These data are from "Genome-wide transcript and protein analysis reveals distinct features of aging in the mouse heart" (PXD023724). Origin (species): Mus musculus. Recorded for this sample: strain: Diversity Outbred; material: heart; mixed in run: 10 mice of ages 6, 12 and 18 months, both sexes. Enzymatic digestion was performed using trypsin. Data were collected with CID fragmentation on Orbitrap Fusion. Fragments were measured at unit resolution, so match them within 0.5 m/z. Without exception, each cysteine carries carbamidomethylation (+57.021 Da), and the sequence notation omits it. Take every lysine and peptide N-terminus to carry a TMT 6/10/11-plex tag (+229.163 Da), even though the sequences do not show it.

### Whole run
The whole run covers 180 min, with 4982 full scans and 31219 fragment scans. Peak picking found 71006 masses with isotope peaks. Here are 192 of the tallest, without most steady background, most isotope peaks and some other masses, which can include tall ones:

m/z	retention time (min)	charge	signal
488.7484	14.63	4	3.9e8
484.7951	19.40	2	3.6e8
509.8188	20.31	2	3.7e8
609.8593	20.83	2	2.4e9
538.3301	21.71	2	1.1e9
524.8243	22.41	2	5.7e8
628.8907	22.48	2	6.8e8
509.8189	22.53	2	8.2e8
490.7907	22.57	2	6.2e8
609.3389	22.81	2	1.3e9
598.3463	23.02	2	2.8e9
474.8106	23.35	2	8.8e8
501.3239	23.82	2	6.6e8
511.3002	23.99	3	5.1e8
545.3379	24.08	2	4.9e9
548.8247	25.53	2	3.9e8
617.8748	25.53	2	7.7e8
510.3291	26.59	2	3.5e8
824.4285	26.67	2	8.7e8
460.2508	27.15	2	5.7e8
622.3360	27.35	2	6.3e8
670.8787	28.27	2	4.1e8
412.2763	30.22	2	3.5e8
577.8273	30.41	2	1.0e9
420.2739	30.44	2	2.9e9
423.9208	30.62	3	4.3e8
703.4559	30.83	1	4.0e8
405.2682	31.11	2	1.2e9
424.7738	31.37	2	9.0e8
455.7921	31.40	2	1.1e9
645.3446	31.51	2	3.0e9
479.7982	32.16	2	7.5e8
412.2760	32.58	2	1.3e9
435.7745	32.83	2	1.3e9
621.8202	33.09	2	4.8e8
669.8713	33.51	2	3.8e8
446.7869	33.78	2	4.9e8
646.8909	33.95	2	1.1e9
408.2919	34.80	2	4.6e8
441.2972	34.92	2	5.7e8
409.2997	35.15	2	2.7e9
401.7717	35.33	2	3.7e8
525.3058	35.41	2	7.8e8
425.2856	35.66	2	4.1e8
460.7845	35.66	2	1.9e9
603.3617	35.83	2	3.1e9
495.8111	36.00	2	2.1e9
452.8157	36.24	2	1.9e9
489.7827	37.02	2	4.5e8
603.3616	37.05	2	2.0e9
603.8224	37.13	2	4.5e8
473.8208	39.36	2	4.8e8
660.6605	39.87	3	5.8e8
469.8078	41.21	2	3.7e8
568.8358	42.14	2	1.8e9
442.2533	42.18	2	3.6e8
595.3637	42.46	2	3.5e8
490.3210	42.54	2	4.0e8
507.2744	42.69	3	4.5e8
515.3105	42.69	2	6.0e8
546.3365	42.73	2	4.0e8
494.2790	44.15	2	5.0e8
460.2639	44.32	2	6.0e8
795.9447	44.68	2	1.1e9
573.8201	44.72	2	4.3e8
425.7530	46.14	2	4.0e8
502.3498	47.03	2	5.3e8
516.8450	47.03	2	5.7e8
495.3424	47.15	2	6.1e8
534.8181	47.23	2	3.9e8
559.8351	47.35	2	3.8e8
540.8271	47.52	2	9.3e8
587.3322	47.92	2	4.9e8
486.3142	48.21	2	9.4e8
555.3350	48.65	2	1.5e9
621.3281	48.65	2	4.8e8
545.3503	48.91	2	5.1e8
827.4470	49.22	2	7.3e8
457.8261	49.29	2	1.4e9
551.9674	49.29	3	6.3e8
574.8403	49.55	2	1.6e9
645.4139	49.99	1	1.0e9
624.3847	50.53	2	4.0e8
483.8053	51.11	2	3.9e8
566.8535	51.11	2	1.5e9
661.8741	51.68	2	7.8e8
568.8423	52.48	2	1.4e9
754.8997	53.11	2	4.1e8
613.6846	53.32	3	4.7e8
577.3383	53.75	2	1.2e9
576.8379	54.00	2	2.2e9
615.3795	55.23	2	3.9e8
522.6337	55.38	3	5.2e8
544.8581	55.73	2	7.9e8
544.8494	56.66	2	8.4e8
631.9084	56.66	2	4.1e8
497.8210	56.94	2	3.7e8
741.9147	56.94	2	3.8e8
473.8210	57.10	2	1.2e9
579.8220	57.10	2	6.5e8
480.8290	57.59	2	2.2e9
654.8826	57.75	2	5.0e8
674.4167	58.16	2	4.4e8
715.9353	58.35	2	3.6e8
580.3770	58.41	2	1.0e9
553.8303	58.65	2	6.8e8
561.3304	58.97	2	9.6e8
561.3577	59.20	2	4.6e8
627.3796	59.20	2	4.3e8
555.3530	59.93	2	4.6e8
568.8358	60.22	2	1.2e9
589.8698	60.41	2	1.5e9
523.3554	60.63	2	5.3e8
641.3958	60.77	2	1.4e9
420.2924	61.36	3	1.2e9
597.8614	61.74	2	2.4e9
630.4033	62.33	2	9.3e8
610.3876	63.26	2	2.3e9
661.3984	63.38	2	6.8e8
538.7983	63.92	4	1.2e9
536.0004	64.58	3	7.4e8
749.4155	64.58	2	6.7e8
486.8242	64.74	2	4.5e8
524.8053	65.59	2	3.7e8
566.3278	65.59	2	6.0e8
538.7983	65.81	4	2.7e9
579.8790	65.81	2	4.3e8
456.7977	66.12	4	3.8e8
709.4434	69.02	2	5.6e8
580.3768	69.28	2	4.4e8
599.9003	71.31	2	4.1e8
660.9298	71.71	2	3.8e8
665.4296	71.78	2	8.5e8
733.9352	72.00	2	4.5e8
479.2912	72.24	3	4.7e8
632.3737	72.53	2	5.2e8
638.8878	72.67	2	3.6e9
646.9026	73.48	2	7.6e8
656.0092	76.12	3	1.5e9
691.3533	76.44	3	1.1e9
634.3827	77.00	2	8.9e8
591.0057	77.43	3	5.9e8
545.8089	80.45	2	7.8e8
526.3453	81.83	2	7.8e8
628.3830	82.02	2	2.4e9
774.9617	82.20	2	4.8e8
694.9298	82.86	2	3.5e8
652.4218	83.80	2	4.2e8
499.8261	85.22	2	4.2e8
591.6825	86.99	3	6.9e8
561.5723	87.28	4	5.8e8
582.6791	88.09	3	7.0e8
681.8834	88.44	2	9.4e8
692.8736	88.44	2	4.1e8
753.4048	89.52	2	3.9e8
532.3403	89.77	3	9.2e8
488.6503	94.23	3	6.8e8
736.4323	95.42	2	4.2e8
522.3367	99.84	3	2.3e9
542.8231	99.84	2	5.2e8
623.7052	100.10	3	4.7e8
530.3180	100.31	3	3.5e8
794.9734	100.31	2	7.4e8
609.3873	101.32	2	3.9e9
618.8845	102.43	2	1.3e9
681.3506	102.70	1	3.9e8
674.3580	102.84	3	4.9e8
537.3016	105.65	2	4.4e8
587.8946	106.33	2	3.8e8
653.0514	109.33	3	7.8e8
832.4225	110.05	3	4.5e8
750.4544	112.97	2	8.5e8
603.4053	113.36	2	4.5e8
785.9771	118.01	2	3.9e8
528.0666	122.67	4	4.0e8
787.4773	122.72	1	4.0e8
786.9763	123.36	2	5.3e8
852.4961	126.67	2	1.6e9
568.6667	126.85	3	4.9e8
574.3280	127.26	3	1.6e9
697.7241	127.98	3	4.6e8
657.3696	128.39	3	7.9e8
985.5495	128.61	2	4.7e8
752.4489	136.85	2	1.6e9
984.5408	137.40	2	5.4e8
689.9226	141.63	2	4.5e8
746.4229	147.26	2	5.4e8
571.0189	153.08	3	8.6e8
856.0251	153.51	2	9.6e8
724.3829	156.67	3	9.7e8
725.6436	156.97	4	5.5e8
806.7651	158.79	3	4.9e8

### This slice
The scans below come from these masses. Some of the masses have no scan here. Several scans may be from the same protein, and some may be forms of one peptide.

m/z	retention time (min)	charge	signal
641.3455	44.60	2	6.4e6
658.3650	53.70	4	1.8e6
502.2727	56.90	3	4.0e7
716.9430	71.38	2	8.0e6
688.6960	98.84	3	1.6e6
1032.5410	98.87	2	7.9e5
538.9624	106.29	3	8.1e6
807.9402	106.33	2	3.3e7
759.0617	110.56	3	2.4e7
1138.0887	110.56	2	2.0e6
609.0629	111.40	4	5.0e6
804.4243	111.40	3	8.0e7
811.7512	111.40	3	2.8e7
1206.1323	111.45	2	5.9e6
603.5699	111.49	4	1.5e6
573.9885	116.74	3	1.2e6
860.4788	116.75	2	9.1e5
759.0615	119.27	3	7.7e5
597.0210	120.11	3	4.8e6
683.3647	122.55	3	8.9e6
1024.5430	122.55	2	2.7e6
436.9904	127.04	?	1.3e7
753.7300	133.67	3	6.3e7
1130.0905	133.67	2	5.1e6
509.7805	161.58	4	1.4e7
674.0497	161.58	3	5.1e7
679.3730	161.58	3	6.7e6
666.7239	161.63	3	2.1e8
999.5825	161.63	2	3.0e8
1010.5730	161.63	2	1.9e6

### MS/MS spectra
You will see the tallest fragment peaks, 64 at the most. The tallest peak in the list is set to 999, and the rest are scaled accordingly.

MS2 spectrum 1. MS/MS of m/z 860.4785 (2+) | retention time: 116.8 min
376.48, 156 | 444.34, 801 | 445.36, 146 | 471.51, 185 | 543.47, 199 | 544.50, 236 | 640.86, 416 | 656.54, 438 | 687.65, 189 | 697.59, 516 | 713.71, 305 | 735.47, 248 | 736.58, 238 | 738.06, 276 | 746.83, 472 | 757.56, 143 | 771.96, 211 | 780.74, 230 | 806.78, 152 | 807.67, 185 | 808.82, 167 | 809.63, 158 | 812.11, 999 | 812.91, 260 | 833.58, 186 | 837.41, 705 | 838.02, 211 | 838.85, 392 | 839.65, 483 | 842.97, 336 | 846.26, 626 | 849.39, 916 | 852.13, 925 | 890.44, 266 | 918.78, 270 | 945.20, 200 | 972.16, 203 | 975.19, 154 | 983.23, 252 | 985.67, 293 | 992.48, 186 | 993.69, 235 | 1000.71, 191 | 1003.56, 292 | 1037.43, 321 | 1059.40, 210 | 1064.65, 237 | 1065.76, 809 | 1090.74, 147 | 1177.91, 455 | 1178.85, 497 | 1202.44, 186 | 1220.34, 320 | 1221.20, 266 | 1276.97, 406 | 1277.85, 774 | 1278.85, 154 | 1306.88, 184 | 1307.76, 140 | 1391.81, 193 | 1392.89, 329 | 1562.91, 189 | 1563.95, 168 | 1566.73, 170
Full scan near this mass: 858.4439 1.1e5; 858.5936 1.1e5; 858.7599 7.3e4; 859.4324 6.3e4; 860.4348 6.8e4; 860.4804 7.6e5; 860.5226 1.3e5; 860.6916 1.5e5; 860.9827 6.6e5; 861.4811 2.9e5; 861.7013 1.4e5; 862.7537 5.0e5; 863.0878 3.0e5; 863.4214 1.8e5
Sequence: VDVLTVESFSPAAR [99%]
Protein: Kelch-like protein 31 (Klhl31, Q8BWA5)
Fragment ions:
* 735.47 = y7
* 1064.65 = y10
* 1177.91 = y11
* 1276.97 = y12
* 1391.81 = y13
* 444.34 = b2
* 543.47 = b3
* 656.54 = b4
* 757.56 = b5
* 985.67 = b7
* 1306.88 = b10
* 687.65 = y13-H2O 2+
* 445.36 = b2 iso1
* 1307.76 = b10 iso1

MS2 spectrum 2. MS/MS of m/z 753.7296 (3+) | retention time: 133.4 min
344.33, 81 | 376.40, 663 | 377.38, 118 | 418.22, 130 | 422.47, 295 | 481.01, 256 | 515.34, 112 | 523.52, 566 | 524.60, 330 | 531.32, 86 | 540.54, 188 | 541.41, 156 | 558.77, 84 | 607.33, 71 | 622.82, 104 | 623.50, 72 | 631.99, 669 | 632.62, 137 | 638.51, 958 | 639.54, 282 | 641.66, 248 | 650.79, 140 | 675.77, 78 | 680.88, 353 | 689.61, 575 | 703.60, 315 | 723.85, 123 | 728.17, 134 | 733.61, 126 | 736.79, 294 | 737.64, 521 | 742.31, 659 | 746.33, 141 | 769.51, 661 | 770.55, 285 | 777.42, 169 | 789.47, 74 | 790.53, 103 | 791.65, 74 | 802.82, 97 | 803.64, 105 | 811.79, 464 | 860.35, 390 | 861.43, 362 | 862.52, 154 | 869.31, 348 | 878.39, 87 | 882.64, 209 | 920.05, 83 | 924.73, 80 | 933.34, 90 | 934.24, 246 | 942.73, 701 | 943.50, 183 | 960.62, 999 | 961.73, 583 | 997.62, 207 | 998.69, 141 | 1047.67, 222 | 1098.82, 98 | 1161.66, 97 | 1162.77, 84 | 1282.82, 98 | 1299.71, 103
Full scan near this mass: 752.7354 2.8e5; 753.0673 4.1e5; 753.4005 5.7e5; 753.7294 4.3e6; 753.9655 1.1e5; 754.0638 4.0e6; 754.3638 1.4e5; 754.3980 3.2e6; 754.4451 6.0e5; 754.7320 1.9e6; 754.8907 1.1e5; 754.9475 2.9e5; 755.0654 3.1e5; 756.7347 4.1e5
Sequence: NPVYSAVSNTDLMDFK [99%]
Protein: Natriuretic peptides A (Nppa, P05125)
Fragment ions:
* 376.40 = y1
* 523.52 = y2
* 638.51 = y3
* 769.51 = y4
* 882.64 = y5
* 997.62 = y6
* 1098.82 = y7
* 1299.71 = y9
* 650.79 = y9 2+
* 344.33 = b1
* 540.54 = b3
* 703.60 = b4
* 790.53 = b5
* 960.62 = b7
* 1047.67 = b8
* 1161.66 = b9
* 631.99 = b10 2+
* 689.61 = b11 2+
* 746.33 = b12 2+
* 811.79 = b13 2+
* 869.31 = b14 2+
* 942.73 = b15 2+
* 515.34 = b8-H2O 2+
* 860.35 = y13 2+ or b14-H2O 2+
* 377.38 = y1 iso1
* 639.54 = y3 iso1
* 770.55 = y4 iso1
* 961.73 = b7 iso1
* 998.69 = y6 iso1
* 1162.77 = b9 iso1

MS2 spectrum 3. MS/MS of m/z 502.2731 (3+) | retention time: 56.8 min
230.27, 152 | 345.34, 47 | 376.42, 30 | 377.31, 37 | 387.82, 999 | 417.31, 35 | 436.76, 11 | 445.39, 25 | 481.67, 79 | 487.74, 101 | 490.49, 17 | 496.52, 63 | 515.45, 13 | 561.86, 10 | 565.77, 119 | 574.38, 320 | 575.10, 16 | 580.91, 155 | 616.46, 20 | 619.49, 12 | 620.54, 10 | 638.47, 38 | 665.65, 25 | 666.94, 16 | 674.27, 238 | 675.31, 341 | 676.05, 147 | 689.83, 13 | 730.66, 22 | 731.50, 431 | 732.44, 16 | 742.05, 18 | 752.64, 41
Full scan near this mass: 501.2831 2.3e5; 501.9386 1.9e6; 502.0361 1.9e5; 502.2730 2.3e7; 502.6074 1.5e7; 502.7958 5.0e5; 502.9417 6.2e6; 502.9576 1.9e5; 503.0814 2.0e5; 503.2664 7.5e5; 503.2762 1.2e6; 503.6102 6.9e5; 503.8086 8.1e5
Sequence: no confident match

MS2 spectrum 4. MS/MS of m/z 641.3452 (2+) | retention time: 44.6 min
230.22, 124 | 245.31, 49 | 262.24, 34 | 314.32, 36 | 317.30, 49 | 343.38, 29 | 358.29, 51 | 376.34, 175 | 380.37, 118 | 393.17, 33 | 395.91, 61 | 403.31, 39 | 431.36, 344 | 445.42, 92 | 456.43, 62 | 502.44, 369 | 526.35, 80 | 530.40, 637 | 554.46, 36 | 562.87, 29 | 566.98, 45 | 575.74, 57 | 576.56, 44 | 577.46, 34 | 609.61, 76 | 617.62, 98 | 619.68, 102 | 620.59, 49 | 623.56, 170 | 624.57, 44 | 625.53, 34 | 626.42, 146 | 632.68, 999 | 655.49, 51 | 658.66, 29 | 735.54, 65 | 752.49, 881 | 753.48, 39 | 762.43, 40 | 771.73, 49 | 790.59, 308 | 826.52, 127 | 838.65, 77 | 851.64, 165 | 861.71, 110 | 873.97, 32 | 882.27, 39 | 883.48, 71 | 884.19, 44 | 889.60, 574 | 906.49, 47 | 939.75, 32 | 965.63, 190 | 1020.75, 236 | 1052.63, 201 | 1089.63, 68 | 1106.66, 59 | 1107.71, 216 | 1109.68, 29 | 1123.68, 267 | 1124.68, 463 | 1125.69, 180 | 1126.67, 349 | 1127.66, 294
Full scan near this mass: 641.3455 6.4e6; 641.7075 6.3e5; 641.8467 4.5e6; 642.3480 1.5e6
Sequence: SNVPYVMSR [99%]
Protein: Acetyl-CoA acetyltransferase, mitochondrial (Acat1, Q8QZT1)
Fragment ions:
* 262.24 = y2
* 393.17 = y3
* 655.49 = y5
* 752.49 = y6
* 851.64 = y7
* 965.63 = y8
* 317.30 = b1
* 431.36 = b2
* 530.40 = b3
* 790.59 = b5
* 889.60 = b6
* 1020.75 = b7
* 1107.71 = b8
* 245.31 = y2-NH3
* 376.34 = y3-NH3
* 735.54 = y6-NH3
* 609.61 = b4-H2O
* 1089.63 = b8-H2O
* 403.31 = a2
* 502.44 = a3
* 632.68 = parent-H2O 2+
* 753.48 = y6 iso1

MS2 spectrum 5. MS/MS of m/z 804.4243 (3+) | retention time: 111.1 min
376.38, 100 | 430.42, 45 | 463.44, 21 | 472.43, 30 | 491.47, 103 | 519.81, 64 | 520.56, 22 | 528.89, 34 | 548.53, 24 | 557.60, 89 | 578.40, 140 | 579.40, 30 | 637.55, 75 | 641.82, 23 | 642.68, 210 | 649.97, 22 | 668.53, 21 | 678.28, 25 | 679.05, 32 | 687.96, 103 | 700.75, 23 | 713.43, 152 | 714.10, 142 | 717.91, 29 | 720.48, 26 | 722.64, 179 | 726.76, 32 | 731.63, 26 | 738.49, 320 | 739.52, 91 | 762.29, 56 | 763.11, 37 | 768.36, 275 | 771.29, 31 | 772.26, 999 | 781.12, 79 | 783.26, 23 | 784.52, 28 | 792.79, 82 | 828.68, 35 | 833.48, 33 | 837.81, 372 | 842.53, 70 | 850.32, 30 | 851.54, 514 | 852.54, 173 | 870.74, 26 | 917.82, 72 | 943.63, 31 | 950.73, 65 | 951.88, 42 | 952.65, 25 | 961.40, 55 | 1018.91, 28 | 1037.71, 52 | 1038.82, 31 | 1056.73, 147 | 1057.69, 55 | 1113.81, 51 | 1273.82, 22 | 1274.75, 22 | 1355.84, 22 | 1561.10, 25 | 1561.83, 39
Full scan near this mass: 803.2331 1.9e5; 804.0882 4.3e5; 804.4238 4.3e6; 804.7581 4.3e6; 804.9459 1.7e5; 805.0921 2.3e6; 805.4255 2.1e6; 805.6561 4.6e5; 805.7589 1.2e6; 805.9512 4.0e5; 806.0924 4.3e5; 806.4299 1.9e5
Sequence: SLPSVETLGCTSVICSDK [99%]
Protein: Sarcoplasmic/endoplasmic reticulum calcium ATPase 2 (Atp2a2, O55143) (or a close relative)
Fragment ions:
* 376.38 = y1
* 491.47 = y2
* 578.40 = y3
* 738.49 = y4
* 851.54 = y5
* 950.73 = y6
* 1037.71 = y7
* 649.97 = y9 2+
* 1355.84 = y10
* 430.42 = b2
* 713.43 = b5
* 842.53 = b6
* 943.63 = b7
* 1056.73 = b8
* 1113.81 = b9
* 557.60 = b9 2+
* 1273.82 = b10
* 637.55 = b10 2+
* 687.96 = b11 2+
* 731.63 = b12 2+
* 781.12 = b13 2+
* 837.81 = b14 2+
* 720.48 = y4-H2O
* 833.48 = y5-H2O
* 548.53 = b9-H2O 2+
* 722.64 = b12-H2O 2+
* 772.26 = b13-H2O 2+
* 828.68 = b14-H2O 2+
* 579.40 = y3 iso1
* 739.52 = y4 iso1
* 852.54 = y5 iso1
* 951.88 = y6 iso1
* 1038.82 = y7 iso1
* 1057.69 = b8 iso1
* 1274.75 = b10 iso1

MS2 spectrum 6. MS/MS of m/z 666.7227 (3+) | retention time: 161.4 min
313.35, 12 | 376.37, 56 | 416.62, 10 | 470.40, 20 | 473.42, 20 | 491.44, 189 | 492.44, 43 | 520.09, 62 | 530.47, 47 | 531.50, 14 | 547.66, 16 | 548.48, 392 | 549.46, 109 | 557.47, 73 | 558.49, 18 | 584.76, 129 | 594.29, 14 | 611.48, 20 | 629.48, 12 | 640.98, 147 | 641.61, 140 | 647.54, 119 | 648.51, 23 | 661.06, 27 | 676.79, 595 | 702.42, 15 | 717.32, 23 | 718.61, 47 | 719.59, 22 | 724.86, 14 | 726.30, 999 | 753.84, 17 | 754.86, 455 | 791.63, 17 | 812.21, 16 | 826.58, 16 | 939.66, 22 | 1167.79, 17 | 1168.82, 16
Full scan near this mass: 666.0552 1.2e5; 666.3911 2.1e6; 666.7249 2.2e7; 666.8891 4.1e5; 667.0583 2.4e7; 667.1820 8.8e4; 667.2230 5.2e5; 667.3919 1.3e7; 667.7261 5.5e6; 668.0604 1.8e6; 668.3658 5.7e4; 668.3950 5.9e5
Sequence: DIVPGDIVEIAVGDK [99%]
Protein: Sarcoplasmic/endoplasmic reticulum calcium ATPase 2 (Atp2a2, O55143)
Fragment ions:
* 376.37 = y1
* 491.44 = y2
* 548.48 = y3
* 647.54 = y4
* 718.61 = y5
* 557.47 = b3
* 826.58 = b6
* 939.66 = b7
* 470.40 = b7 2+
* 520.09 = b8 2+
* 1167.79 = b9
* 584.76 = b9 2+
* 640.98 = b10 2+
* 676.79 = b11 2+
* 726.30 = b12 2+
* 754.86 = b13 2+
* 661.06 = parent-H2O 3+
* 492.44 = y2 iso1
* 549.46 = y3 iso1
* 558.49 = b3 iso1
* 648.51 = y4 iso1
* 719.59 = y5 iso1
* 1168.82 = b9 iso1

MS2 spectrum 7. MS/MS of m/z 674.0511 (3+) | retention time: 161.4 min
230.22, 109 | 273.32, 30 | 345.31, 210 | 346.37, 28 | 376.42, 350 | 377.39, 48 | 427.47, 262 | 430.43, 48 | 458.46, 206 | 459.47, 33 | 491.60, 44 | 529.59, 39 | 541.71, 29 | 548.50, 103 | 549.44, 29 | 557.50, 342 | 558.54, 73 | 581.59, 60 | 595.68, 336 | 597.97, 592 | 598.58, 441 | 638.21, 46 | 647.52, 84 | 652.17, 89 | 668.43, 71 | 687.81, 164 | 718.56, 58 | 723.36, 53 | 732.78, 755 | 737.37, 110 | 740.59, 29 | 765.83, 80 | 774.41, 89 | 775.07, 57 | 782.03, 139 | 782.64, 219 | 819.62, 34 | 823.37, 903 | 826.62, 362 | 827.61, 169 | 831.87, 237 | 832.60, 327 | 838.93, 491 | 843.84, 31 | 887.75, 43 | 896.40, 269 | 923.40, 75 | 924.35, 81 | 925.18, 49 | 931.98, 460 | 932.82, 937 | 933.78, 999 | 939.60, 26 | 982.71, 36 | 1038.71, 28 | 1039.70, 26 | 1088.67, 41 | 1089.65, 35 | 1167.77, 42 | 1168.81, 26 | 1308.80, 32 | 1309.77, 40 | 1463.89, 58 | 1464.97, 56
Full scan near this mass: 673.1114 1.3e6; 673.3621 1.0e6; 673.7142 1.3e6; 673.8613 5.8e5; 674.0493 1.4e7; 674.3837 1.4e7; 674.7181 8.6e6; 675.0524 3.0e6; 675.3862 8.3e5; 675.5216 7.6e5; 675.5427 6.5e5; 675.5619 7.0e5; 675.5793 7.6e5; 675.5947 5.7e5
Against scan 6, this peptide measures about 21.99 Da heavier. The peaks in common include that scan's b3, b6, b7, y1, y3, y4 and y5. Shifted by that mass, divided by the ion's charge: that scan's b9 2+ to 595.68, b10 2+ to 652.17, b11 2+ to 687.81, b12 2+ to 737.37, b13 2+ to 765.83.
Sequence: DIVPGDIVEIAVGDK, carrying a sodium ion in place of a proton (+21.982 Da) at an undetermined site [90%]
Protein: Sarcoplasmic/endoplasmic reticulum calcium ATPase 2 (Atp2a2, O55143)
Fragment ions:
* 376.42 = y1
* 548.50 = y3
* 647.52 = y4
* 718.56 = y5
* 982.71 = y7
* 541.71 = y8 2+
* 597.97 = y9 2+
* 1309.77 = y10
* 1463.89 = y12
* 732.78 = y12 2+
* 782.03 = y13 2+
* 838.93 = y14 2+
* 345.31 = b1
* 458.46 = b2
* 557.50 = b3
* 826.62 = b6
* 939.60 = b7
* 1038.71 = b8
* 595.68 = b9 2+
* 652.17 = b10 2+
* 687.81 = b11 2+
* 737.37 = b12 2+
* 765.83 = b13 2+
* 823.37 = b14 2+
* 430.43 = a2
* 529.59 = a3
* 377.39 = y1 iso1
* 459.47 = b2 iso1
* 549.44 = y3 iso1
* 558.54 = b3 iso1
* 827.61 = b6 iso1
* 1464.97 = y12 iso1

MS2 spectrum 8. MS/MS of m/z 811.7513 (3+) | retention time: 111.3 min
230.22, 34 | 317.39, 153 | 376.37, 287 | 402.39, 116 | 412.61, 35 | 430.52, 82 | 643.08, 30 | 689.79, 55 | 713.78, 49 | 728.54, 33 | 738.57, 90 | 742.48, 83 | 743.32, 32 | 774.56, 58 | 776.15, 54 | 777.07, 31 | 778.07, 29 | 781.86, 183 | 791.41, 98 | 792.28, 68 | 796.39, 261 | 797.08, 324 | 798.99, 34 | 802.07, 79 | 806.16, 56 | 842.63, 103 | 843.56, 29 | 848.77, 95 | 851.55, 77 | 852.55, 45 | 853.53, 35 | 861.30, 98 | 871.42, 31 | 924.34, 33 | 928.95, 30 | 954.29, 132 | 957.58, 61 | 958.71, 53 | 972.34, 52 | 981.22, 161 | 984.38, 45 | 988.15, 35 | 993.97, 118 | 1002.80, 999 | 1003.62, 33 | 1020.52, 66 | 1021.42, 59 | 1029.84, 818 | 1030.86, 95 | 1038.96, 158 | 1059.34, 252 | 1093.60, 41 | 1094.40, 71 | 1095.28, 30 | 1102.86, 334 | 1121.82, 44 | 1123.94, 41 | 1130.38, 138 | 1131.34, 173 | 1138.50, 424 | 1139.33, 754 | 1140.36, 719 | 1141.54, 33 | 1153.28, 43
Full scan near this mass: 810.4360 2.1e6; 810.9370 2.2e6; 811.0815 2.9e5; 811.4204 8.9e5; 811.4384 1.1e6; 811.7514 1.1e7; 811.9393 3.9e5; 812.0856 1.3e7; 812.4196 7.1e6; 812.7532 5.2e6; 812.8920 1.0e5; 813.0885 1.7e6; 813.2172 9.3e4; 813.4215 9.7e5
Relative to scan 5, the neutral mass is about 21.98 Da heavier. Recurring here: that scan's b2, b6 and y1.
Sequence: SLPSVETLGCTSVICSDK and a sodium ion in place of a proton (+21.982 Da), position not fixed by the fragments [90%]
Protein: Sarcoplasmic/endoplasmic reticulum calcium ATPase 2 (Atp2a2, O55143) (or a close relative)
Fragment ions:
* 376.37 = y1
* 796.39 = y12 2+
* 861.30 = y13 2+
* 954.29 = y15 2+
* 1002.80 = y16 2+
* 1059.34 = y17 2+
* 317.39 = b1
* 430.52 = b2
* 842.63 = b6
* 1029.84 = b17 2+
* 742.48 = y4-H2O
* 402.39 = a2
* 743.32 = y4-H2O iso1
* 843.56 = b6 iso1

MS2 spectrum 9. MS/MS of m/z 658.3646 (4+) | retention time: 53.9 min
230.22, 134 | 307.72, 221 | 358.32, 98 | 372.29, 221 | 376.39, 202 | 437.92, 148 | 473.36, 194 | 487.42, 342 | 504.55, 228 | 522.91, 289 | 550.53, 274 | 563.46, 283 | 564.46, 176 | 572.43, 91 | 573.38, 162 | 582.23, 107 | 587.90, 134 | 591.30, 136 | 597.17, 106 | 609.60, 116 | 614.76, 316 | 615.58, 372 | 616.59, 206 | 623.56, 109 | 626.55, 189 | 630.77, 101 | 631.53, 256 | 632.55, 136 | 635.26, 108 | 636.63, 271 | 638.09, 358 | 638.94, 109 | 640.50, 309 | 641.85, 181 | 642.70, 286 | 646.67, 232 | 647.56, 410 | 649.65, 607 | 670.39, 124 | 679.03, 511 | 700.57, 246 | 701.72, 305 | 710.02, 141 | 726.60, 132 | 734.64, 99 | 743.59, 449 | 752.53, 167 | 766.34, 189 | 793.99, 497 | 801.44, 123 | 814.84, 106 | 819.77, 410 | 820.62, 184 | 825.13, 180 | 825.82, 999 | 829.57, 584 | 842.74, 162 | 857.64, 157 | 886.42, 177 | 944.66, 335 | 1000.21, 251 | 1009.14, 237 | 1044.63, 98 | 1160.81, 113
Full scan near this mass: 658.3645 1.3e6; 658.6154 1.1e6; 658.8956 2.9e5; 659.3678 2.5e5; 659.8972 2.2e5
Sequence: IRDEMVATEQERTPLQQK [99%]
Protein: Sarcoplasmic/endoplasmic reticulum calcium ATPase 2 (Atp2a2, O55143)
Fragment ions:
* 376.39 = y1
* 550.53 = y7 2+
* 679.03 = y9 2+
* 743.59 = y10 2+
* 793.99 = y11 2+
* 829.57 = y12 2+
* 944.66 = y14 2+
* 1009.14 = y15 2+
* 307.72 = b3 2+
* 372.29 = b4 2+
* 437.92 = b5 2+
* 487.42 = b6 2+
* 1044.63 = b7
* 522.91 = b7 2+
* 573.38 = b8 2+
* 638.09 = b9 2+
* 701.72 = b10 2+
* 766.34 = b11 2+
* 563.46 = b12 3+
* 358.32 = y1-H2O
* 1000.21 = b15 2+ or y15-H2O 2+

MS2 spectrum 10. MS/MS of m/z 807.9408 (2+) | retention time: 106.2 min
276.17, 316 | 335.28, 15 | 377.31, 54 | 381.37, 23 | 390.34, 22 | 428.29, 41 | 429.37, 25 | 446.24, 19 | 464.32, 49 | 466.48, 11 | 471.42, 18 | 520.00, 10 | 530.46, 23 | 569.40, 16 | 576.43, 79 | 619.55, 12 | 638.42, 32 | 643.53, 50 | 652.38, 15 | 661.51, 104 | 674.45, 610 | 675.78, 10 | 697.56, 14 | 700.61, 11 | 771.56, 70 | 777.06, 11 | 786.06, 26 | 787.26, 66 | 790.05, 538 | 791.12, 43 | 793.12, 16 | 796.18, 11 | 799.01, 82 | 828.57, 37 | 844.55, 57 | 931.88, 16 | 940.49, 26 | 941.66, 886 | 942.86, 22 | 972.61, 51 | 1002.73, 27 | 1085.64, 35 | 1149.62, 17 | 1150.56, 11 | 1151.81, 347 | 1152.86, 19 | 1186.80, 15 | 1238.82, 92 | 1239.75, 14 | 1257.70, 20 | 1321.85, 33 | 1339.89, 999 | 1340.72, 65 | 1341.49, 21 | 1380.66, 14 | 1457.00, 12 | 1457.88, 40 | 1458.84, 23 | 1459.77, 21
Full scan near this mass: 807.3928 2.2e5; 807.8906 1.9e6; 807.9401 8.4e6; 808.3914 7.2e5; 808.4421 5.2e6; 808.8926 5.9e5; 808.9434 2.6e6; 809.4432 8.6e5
Sequence: QATLGAGLPISTPC [99%]
Protein: Acetyl-CoA acetyltransferase, mitochondrial (Acat1, Q8QZT1)
Fragment ions:
* 276.17 = y2
* 377.31 = y3
* 464.32 = y4
* 674.45 = y6
* 844.55 = y8
* 972.61 = y10
* 1085.64 = y11
* 1257.70 = y13
* 429.37 = b2
* 530.46 = b3
* 643.53 = b4
* 771.56 = b6
* 828.57 = b7
* 941.66 = b8
* 1151.81 = b10
* 1238.82 = b11
* 1339.89 = b12
* 1321.85 = b12-H2O
* 799.01 = parent-H2O 2+
* 1152.86 = b10 iso1
* 1340.72 = b12 iso1

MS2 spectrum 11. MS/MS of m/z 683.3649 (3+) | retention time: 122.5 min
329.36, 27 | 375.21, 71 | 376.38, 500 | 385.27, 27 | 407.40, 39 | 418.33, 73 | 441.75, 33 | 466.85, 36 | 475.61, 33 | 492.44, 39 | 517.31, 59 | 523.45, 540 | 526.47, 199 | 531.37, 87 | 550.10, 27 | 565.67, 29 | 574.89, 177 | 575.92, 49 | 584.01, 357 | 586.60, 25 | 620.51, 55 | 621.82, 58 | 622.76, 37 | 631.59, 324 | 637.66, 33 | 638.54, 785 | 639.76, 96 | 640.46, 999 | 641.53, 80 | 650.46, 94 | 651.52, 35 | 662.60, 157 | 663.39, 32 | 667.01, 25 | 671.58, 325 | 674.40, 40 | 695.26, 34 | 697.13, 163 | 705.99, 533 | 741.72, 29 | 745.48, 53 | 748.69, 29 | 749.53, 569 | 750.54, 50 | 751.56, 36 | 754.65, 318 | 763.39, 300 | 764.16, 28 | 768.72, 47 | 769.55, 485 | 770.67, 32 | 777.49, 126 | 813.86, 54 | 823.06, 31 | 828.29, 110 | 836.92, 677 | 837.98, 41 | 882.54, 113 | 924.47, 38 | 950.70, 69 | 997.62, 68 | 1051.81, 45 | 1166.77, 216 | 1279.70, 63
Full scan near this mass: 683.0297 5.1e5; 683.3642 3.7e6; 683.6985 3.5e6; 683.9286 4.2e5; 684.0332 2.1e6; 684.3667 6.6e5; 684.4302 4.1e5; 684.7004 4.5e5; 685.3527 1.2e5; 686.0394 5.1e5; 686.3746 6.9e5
Compared with scan 2, the neutral mass is about 211.09 Da lighter. Shared peaks include scan 2's y1, y2, y3, y4, y5 and y6. Moved by the same mass, divided by the ion's charge: scan 2's b3 to 329.36 (b1 here), b4 to 492.44 (b2 here), b7 to 749.53 (b5 here), b9 to 950.70 (b7 here), b10 2+ to 526.47 (b8 2+ here).
Sequence: VYSAVSNTDLMDFK [99%]
Protein: Natriuretic peptides A (Nppa, P05125)
Fragment ions:
* 376.38 = y1
* 523.45 = y2
* 638.54 = y3
* 769.55 = y4
* 385.27 = y4 2+
* 882.54 = y5
* 997.62 = y6
* 550.10 = y7 2+
* 329.36 = b1
* 492.44 = b2
* 749.53 = b5
* 950.70 = b7
* 526.47 = b8 2+
* 1166.77 = b9
* 584.01 = b9 2+
* 1279.70 = b10
* 640.46 = b10 2+
* 705.99 = b11 2+
* 763.39 = b12 2+
* 836.92 = b13 2+
* 620.51 = y3-H2O
* 466.85 = b7-H2O 2+
* 574.89 = b9-H2O 2+
* 631.59 = b10-H2O 2+
* 697.13 = b11-H2O 2+
* 754.65 = b12-H2O 2+
* 828.29 = b13-H2O 2+
* 650.46 = b4 or y9 2+
* 750.54 = b5 iso1
* 770.67 = y4 iso1

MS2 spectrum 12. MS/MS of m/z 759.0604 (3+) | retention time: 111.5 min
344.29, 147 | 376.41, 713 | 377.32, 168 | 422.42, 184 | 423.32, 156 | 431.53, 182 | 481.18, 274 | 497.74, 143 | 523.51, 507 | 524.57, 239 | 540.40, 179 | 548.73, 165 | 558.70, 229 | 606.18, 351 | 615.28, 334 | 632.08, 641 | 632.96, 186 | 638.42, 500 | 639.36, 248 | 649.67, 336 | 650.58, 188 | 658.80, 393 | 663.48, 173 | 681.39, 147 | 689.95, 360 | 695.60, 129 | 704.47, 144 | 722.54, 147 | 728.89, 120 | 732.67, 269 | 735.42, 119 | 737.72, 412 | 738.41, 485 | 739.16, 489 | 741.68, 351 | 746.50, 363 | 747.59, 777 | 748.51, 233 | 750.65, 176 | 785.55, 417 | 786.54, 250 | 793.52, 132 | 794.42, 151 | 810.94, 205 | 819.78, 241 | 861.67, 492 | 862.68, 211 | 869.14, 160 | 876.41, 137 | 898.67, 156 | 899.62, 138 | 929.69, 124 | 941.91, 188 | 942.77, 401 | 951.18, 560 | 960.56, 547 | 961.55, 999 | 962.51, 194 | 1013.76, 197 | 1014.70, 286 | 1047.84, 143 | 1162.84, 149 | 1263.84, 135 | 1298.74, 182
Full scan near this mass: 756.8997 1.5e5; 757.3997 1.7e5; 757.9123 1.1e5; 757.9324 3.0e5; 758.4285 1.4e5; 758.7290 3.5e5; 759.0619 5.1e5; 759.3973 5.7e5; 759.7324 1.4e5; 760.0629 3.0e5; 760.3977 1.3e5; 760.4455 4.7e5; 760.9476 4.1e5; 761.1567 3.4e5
Compared with scan 2, the neutral mass is about 15.99 Da heavier. The peaks in common include that scan's b1, b3, b7, b8, b10 2+, y1, y2 and y3. Shifted by that mass, divided by the ion's charge: scan 2's b13 2+ to 819.78, y4 to 785.55, y5 to 898.67, y6 to 1013.76, y9 2+ to 658.80.
Sequence: NPVYSAVSNTDLM[Oxidation]DFK [99%]
Protein: Natriuretic peptides A (Nppa, P05125)
Fragment ions:
* 376.41 = y1
* 523.51 = y2
* 638.42 = y3
* 785.55 = y4
* 898.67 = y5
* 1013.76 = y6
* 615.28 = y8 2+
* 658.80 = y9 2+
* 344.29 = b1
* 540.40 = b3
* 861.67 = b6
* 960.56 = b7
* 1047.84 = b8
* 632.08 = b10 2+
* 819.78 = b13 2+
* 377.32 = y1 iso1
* 639.36 = y3 iso1
* 786.54 = y4 iso1
* 862.68 = b6 iso1

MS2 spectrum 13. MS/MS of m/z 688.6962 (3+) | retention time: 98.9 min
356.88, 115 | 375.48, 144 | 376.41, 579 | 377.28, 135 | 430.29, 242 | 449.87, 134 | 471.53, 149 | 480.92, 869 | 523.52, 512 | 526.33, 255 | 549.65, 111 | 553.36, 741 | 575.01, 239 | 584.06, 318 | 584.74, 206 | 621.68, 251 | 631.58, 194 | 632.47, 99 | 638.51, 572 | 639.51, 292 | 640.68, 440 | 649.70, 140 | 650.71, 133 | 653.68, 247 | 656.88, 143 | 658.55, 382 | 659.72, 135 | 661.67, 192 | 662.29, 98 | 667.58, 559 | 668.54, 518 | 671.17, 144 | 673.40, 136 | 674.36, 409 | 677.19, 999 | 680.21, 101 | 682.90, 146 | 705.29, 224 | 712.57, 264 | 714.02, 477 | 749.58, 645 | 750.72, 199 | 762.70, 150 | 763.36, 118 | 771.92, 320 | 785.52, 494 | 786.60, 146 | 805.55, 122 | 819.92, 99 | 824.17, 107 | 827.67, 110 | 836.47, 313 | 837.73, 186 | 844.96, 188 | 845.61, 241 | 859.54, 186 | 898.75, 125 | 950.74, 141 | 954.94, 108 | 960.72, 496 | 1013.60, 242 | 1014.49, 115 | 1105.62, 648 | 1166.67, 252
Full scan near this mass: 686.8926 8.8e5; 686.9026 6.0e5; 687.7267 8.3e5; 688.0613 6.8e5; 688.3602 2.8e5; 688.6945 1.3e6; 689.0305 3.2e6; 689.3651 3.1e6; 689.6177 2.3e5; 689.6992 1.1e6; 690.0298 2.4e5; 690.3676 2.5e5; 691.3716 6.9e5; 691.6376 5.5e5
Compared with scan 11, the neutral mass is about 15.99 Da heavier. The peaks in common include scan 11's b7, b8 2+, b9, b9 2+, b10 2+, y1, y2 and y3. Moved by the same mass, divided by the ion's charge: that scan's b11 2+ to 714.02, b13 2+ to 844.96, y4 to 785.52, y5 to 898.75, y6 to 1013.60.
Sequence: VYSAVSNTDLM[Oxidation]DFK [99%]
Protein: Natriuretic peptides A (Nppa, P05125)
Fragment ions:
* 376.41 = y1
* 523.52 = y2
* 638.51 = y3
* 785.52 = y4
* 898.75 = y5
* 449.87 = y5 2+
* 1013.60 = y6
* 658.55 = y9 2+
* 749.58 = b5
* 950.74 = b7
* 526.33 = b8 2+
* 1166.67 = b9
* 584.06 = b9 2+
* 640.68 = b10 2+
* 714.02 = b11 2+
* 844.96 = b13 2+
* 575.01 = b9-H2O 2+
* 631.58 = b10-H2O 2+
* 762.70 = b12-H2O 2+
* 682.90 = parent-H2O 3+
* 377.28 = y1 iso1
* 639.51 = y3 iso1
* 750.72 = b5 iso1
* 786.60 = y4 iso1
* 1014.49 = y6 iso1

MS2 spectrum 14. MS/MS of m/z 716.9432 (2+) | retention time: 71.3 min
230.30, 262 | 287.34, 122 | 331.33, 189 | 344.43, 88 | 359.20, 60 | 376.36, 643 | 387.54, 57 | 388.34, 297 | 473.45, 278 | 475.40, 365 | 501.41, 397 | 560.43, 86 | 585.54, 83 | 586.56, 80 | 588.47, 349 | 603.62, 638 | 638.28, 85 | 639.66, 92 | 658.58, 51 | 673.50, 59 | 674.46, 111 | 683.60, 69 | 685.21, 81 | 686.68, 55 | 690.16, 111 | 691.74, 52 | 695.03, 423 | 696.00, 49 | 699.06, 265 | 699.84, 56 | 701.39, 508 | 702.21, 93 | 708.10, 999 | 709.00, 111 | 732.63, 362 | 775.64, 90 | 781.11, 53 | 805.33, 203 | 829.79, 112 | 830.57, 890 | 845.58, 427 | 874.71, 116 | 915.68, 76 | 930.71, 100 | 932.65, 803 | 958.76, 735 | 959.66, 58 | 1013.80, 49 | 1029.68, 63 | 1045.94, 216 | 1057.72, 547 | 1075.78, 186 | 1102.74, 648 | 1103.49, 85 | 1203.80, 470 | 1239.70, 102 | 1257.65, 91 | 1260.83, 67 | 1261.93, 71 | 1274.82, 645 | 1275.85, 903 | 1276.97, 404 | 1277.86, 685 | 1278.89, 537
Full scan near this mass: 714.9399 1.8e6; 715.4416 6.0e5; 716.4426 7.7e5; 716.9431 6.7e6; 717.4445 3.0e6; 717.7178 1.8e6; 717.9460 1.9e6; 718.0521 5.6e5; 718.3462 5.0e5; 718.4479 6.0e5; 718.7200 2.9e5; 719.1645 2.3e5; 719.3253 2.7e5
Sequence: TGLSLEQVK [99%]
Protein: Sarcoplasmic/endoplasmic reticulum calcium ATPase 2 (Atp2a2, O55143)
Fragment ions:
* 376.36 = y1
* 475.40 = y2
* 603.62 = y3
* 732.63 = y4
* 845.58 = y5
* 932.65 = y6
* 1102.74 = y8
* 331.33 = b1
* 388.34 = b2
* 501.41 = b3
* 588.47 = b4
* 701.39 = b5
* 830.57 = b6
* 958.76 = b7
* 1057.72 = b8
* 359.20 = y1-NH3
* 585.54 = y3-H2O
* 915.68 = y6-NH3
* 683.60 = b5-H2O
* 473.45 = a3
* 560.43 = a4
* 673.50 = a5
* 1029.68 = a8
* 708.10 = parent-H2O 2+
* 702.21 = b5 iso1
* 959.66 = b7 iso1

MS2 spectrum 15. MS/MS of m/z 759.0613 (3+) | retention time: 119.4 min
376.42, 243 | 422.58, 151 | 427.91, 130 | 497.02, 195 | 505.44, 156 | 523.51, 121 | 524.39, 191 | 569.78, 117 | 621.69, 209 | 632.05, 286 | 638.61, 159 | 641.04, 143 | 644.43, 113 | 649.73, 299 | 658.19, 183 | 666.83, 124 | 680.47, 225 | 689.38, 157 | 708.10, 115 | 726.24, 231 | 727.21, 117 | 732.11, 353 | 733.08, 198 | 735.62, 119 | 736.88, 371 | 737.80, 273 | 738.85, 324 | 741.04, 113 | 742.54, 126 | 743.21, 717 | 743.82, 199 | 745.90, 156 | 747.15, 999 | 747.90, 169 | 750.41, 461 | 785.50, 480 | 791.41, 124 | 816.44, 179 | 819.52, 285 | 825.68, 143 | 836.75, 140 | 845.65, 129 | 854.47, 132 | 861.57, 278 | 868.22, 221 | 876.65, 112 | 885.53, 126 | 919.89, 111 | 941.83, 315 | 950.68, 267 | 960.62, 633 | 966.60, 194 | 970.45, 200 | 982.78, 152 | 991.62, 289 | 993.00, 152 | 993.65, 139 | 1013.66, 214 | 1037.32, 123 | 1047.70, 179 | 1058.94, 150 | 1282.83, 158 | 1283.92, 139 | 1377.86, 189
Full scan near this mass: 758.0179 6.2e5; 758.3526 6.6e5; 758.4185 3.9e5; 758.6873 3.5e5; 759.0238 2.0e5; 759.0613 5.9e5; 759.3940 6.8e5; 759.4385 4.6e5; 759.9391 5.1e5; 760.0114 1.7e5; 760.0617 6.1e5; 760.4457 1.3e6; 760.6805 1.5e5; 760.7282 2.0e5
Same precursor as scan 12, but 8 min later. The peaks in common include that scan's b7, b8, b10 2+, b13 2+, y1, y2, y4 and y6.
Sequence: NPVYSAVSNTDLM[Oxidation]DFK [99%]
Protein: Natriuretic peptides A (Nppa, P05125)
Fragment ions:
* 376.42 = y1
* 523.51 = y2
* 785.50 = y4
* 1013.66 = y6
* 708.10 = y10 2+
* 743.21 = y11 2+
* 966.60 = y15 2+
* 861.57 = b6
* 960.62 = b7
* 1047.70 = b8
* 524.39 = b8 2+
* 632.05 = b10 2+
* 1377.86 = b11
* 689.38 = b11 2+
* 745.90 = b12 2+
* 819.52 = b13 2+
* 950.68 = b15 2+
* 505.44 = y2-H2O
* 680.47 = b11-H2O 2+
* 736.88 = b12-H2O 2+
* 941.83 = b15-H2O 2+

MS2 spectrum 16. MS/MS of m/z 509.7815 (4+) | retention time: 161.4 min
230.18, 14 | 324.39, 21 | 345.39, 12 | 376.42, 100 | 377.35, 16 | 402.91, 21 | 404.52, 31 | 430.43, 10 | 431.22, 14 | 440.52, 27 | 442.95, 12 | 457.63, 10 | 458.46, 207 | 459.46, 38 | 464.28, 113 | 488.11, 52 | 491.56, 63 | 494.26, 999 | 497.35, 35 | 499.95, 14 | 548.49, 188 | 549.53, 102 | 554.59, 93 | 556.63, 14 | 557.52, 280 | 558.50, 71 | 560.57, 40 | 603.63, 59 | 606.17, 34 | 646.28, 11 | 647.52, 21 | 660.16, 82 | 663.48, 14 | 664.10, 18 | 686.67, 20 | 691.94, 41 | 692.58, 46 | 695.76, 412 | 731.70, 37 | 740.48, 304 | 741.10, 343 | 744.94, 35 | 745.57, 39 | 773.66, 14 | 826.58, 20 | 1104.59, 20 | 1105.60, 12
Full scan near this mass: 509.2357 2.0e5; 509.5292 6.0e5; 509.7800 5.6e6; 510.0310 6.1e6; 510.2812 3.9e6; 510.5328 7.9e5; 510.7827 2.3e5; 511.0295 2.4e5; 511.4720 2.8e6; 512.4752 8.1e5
Relative to scan 6, the neutral mass is about 37.95 Da heavier. Shared peaks include scan 6's b3, b6, y1, y3 and y4. Moved by the same mass, divided by the ion's charge: that scan's b9 2+ to 603.63, b10 2+ to 660.16, b11 2+ to 695.76, b12 2+ to 744.94.
Sequence: DIVPGDIVEIAVGDK with a calcium ion in place of two protons (+37.947 Da) (unlocalised) [90%]
Protein: Sarcoplasmic/endoplasmic reticulum calcium ATPase 2 (Atp2a2, O55143)
Fragment ions:
* 376.42 = y1
* 548.49 = y3
* 647.52 = y4
* 324.39 = y4 2+
* 606.17 = y9 2+
* 691.94 = y11 2+
* 740.48 = y12 2+
* 458.46 = b2
* 557.52 = b3
* 826.58 = b6
* 603.63 = b9 2+
* 660.16 = b10 2+
* 695.76 = b11 2+
* 744.94 = b12 2+
* 731.70 = y12-H2O 2+
* 686.67 = b11-H2O 2+
* 377.35 = y1 iso1
* 459.46 = b2 iso1
* 558.50 = b3 iso1

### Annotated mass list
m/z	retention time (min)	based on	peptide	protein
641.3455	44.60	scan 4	SNVPYVMSR	Acat1
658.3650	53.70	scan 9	IRDEMVATEQERTPLQQK	Atp2a2
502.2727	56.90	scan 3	unassigned	-
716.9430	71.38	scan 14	TGLSLEQVK	Atp2a2
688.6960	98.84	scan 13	VYSAVSNTDLM[Oxidation]DFK	Nppa
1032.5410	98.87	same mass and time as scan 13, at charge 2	VYSAVSNTDLM[Oxidation]DFK	Nppa
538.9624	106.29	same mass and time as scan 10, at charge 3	QATLGAGLPISTPC	Acat1
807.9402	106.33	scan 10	QATLGAGLPISTPC	Acat1
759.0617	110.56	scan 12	NPVYSAVSNTDLM[Oxidation]DFK	Nppa
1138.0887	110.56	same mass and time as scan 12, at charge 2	NPVYSAVSNTDLM[Oxidation]DFK	Nppa
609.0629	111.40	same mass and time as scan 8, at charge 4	SLPSVETLGCTSVICSDK with a sodium ion in place of a proton (+21.982 Da) (unlocalised)	Atp2a2 (or a close relative)
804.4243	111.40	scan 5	SLPSVETLGCTSVICSDK	Atp2a2 (or a close relative)
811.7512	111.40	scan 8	SLPSVETLGCTSVICSDK and a sodium ion in place of a proton (+21.982 Da), position not fixed by the fragments	Atp2a2 (or a close relative)
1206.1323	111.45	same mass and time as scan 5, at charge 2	SLPSVETLGCTSVICSDK	Atp2a2 (or a close relative)
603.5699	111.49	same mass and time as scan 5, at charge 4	SLPSVETLGCTSVICSDK	Atp2a2 (or a close relative)
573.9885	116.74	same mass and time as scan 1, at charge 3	VDVLTVESFSPAAR	Klhl31
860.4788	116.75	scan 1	VDVLTVESFSPAAR	Klhl31
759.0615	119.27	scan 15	NPVYSAVSNTDLM[Oxidation]DFK	Nppa
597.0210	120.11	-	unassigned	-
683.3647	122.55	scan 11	VYSAVSNTDLMDFK	Nppa
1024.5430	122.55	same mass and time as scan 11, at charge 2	VYSAVSNTDLMDFK	Nppa
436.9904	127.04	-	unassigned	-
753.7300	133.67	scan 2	NPVYSAVSNTDLMDFK	Nppa
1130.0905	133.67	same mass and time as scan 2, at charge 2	NPVYSAVSNTDLMDFK	Nppa
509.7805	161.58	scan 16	DIVPGDIVEIAVGDK with a calcium ion in place of two protons (+37.947 Da); the site is not settled	Atp2a2
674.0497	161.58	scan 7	DIVPGDIVEIAVGDK + a sodium ion in place of a proton (+21.982 Da) (site open)	Atp2a2
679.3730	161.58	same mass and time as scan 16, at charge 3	DIVPGDIVEIAVGDK plus a calcium ion in place of two protons (+37.947 Da), site not determined	Atp2a2
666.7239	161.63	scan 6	DIVPGDIVEIAVGDK	Atp2a2
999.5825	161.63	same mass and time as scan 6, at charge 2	DIVPGDIVEIAVGDK	Atp2a2
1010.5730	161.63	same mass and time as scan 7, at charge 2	DIVPGDIVEIAVGDK + a sodium ion in place of a proton (+21.982 Da) (site open)	Atp2a2

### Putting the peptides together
- Scans 2, 11, 12, 13 and 15: 2 peptides of Natriuretic peptides A (Nppa, P05125). These scans cover residues 25-40 of its 152 residues.
- Scans 4 and 10: 2 peptides of Acetyl-CoA acetyltransferase, mitochondrial (Acat1, Q8QZT1). These scans cover residues 103-116 and 154-162 of its 424 residues.
- Scans 5, 6, 7, 8, 9, 14 and 16: 4 peptides of Sarcoplasmic/endoplasmic reticulum calcium ATPase 2 (Atp2a2, O55143). These scans cover residues 22-30, 144-158, 235-252 and 335-352 of its 1044 residues. 1 of the peptides could also come from a close relative.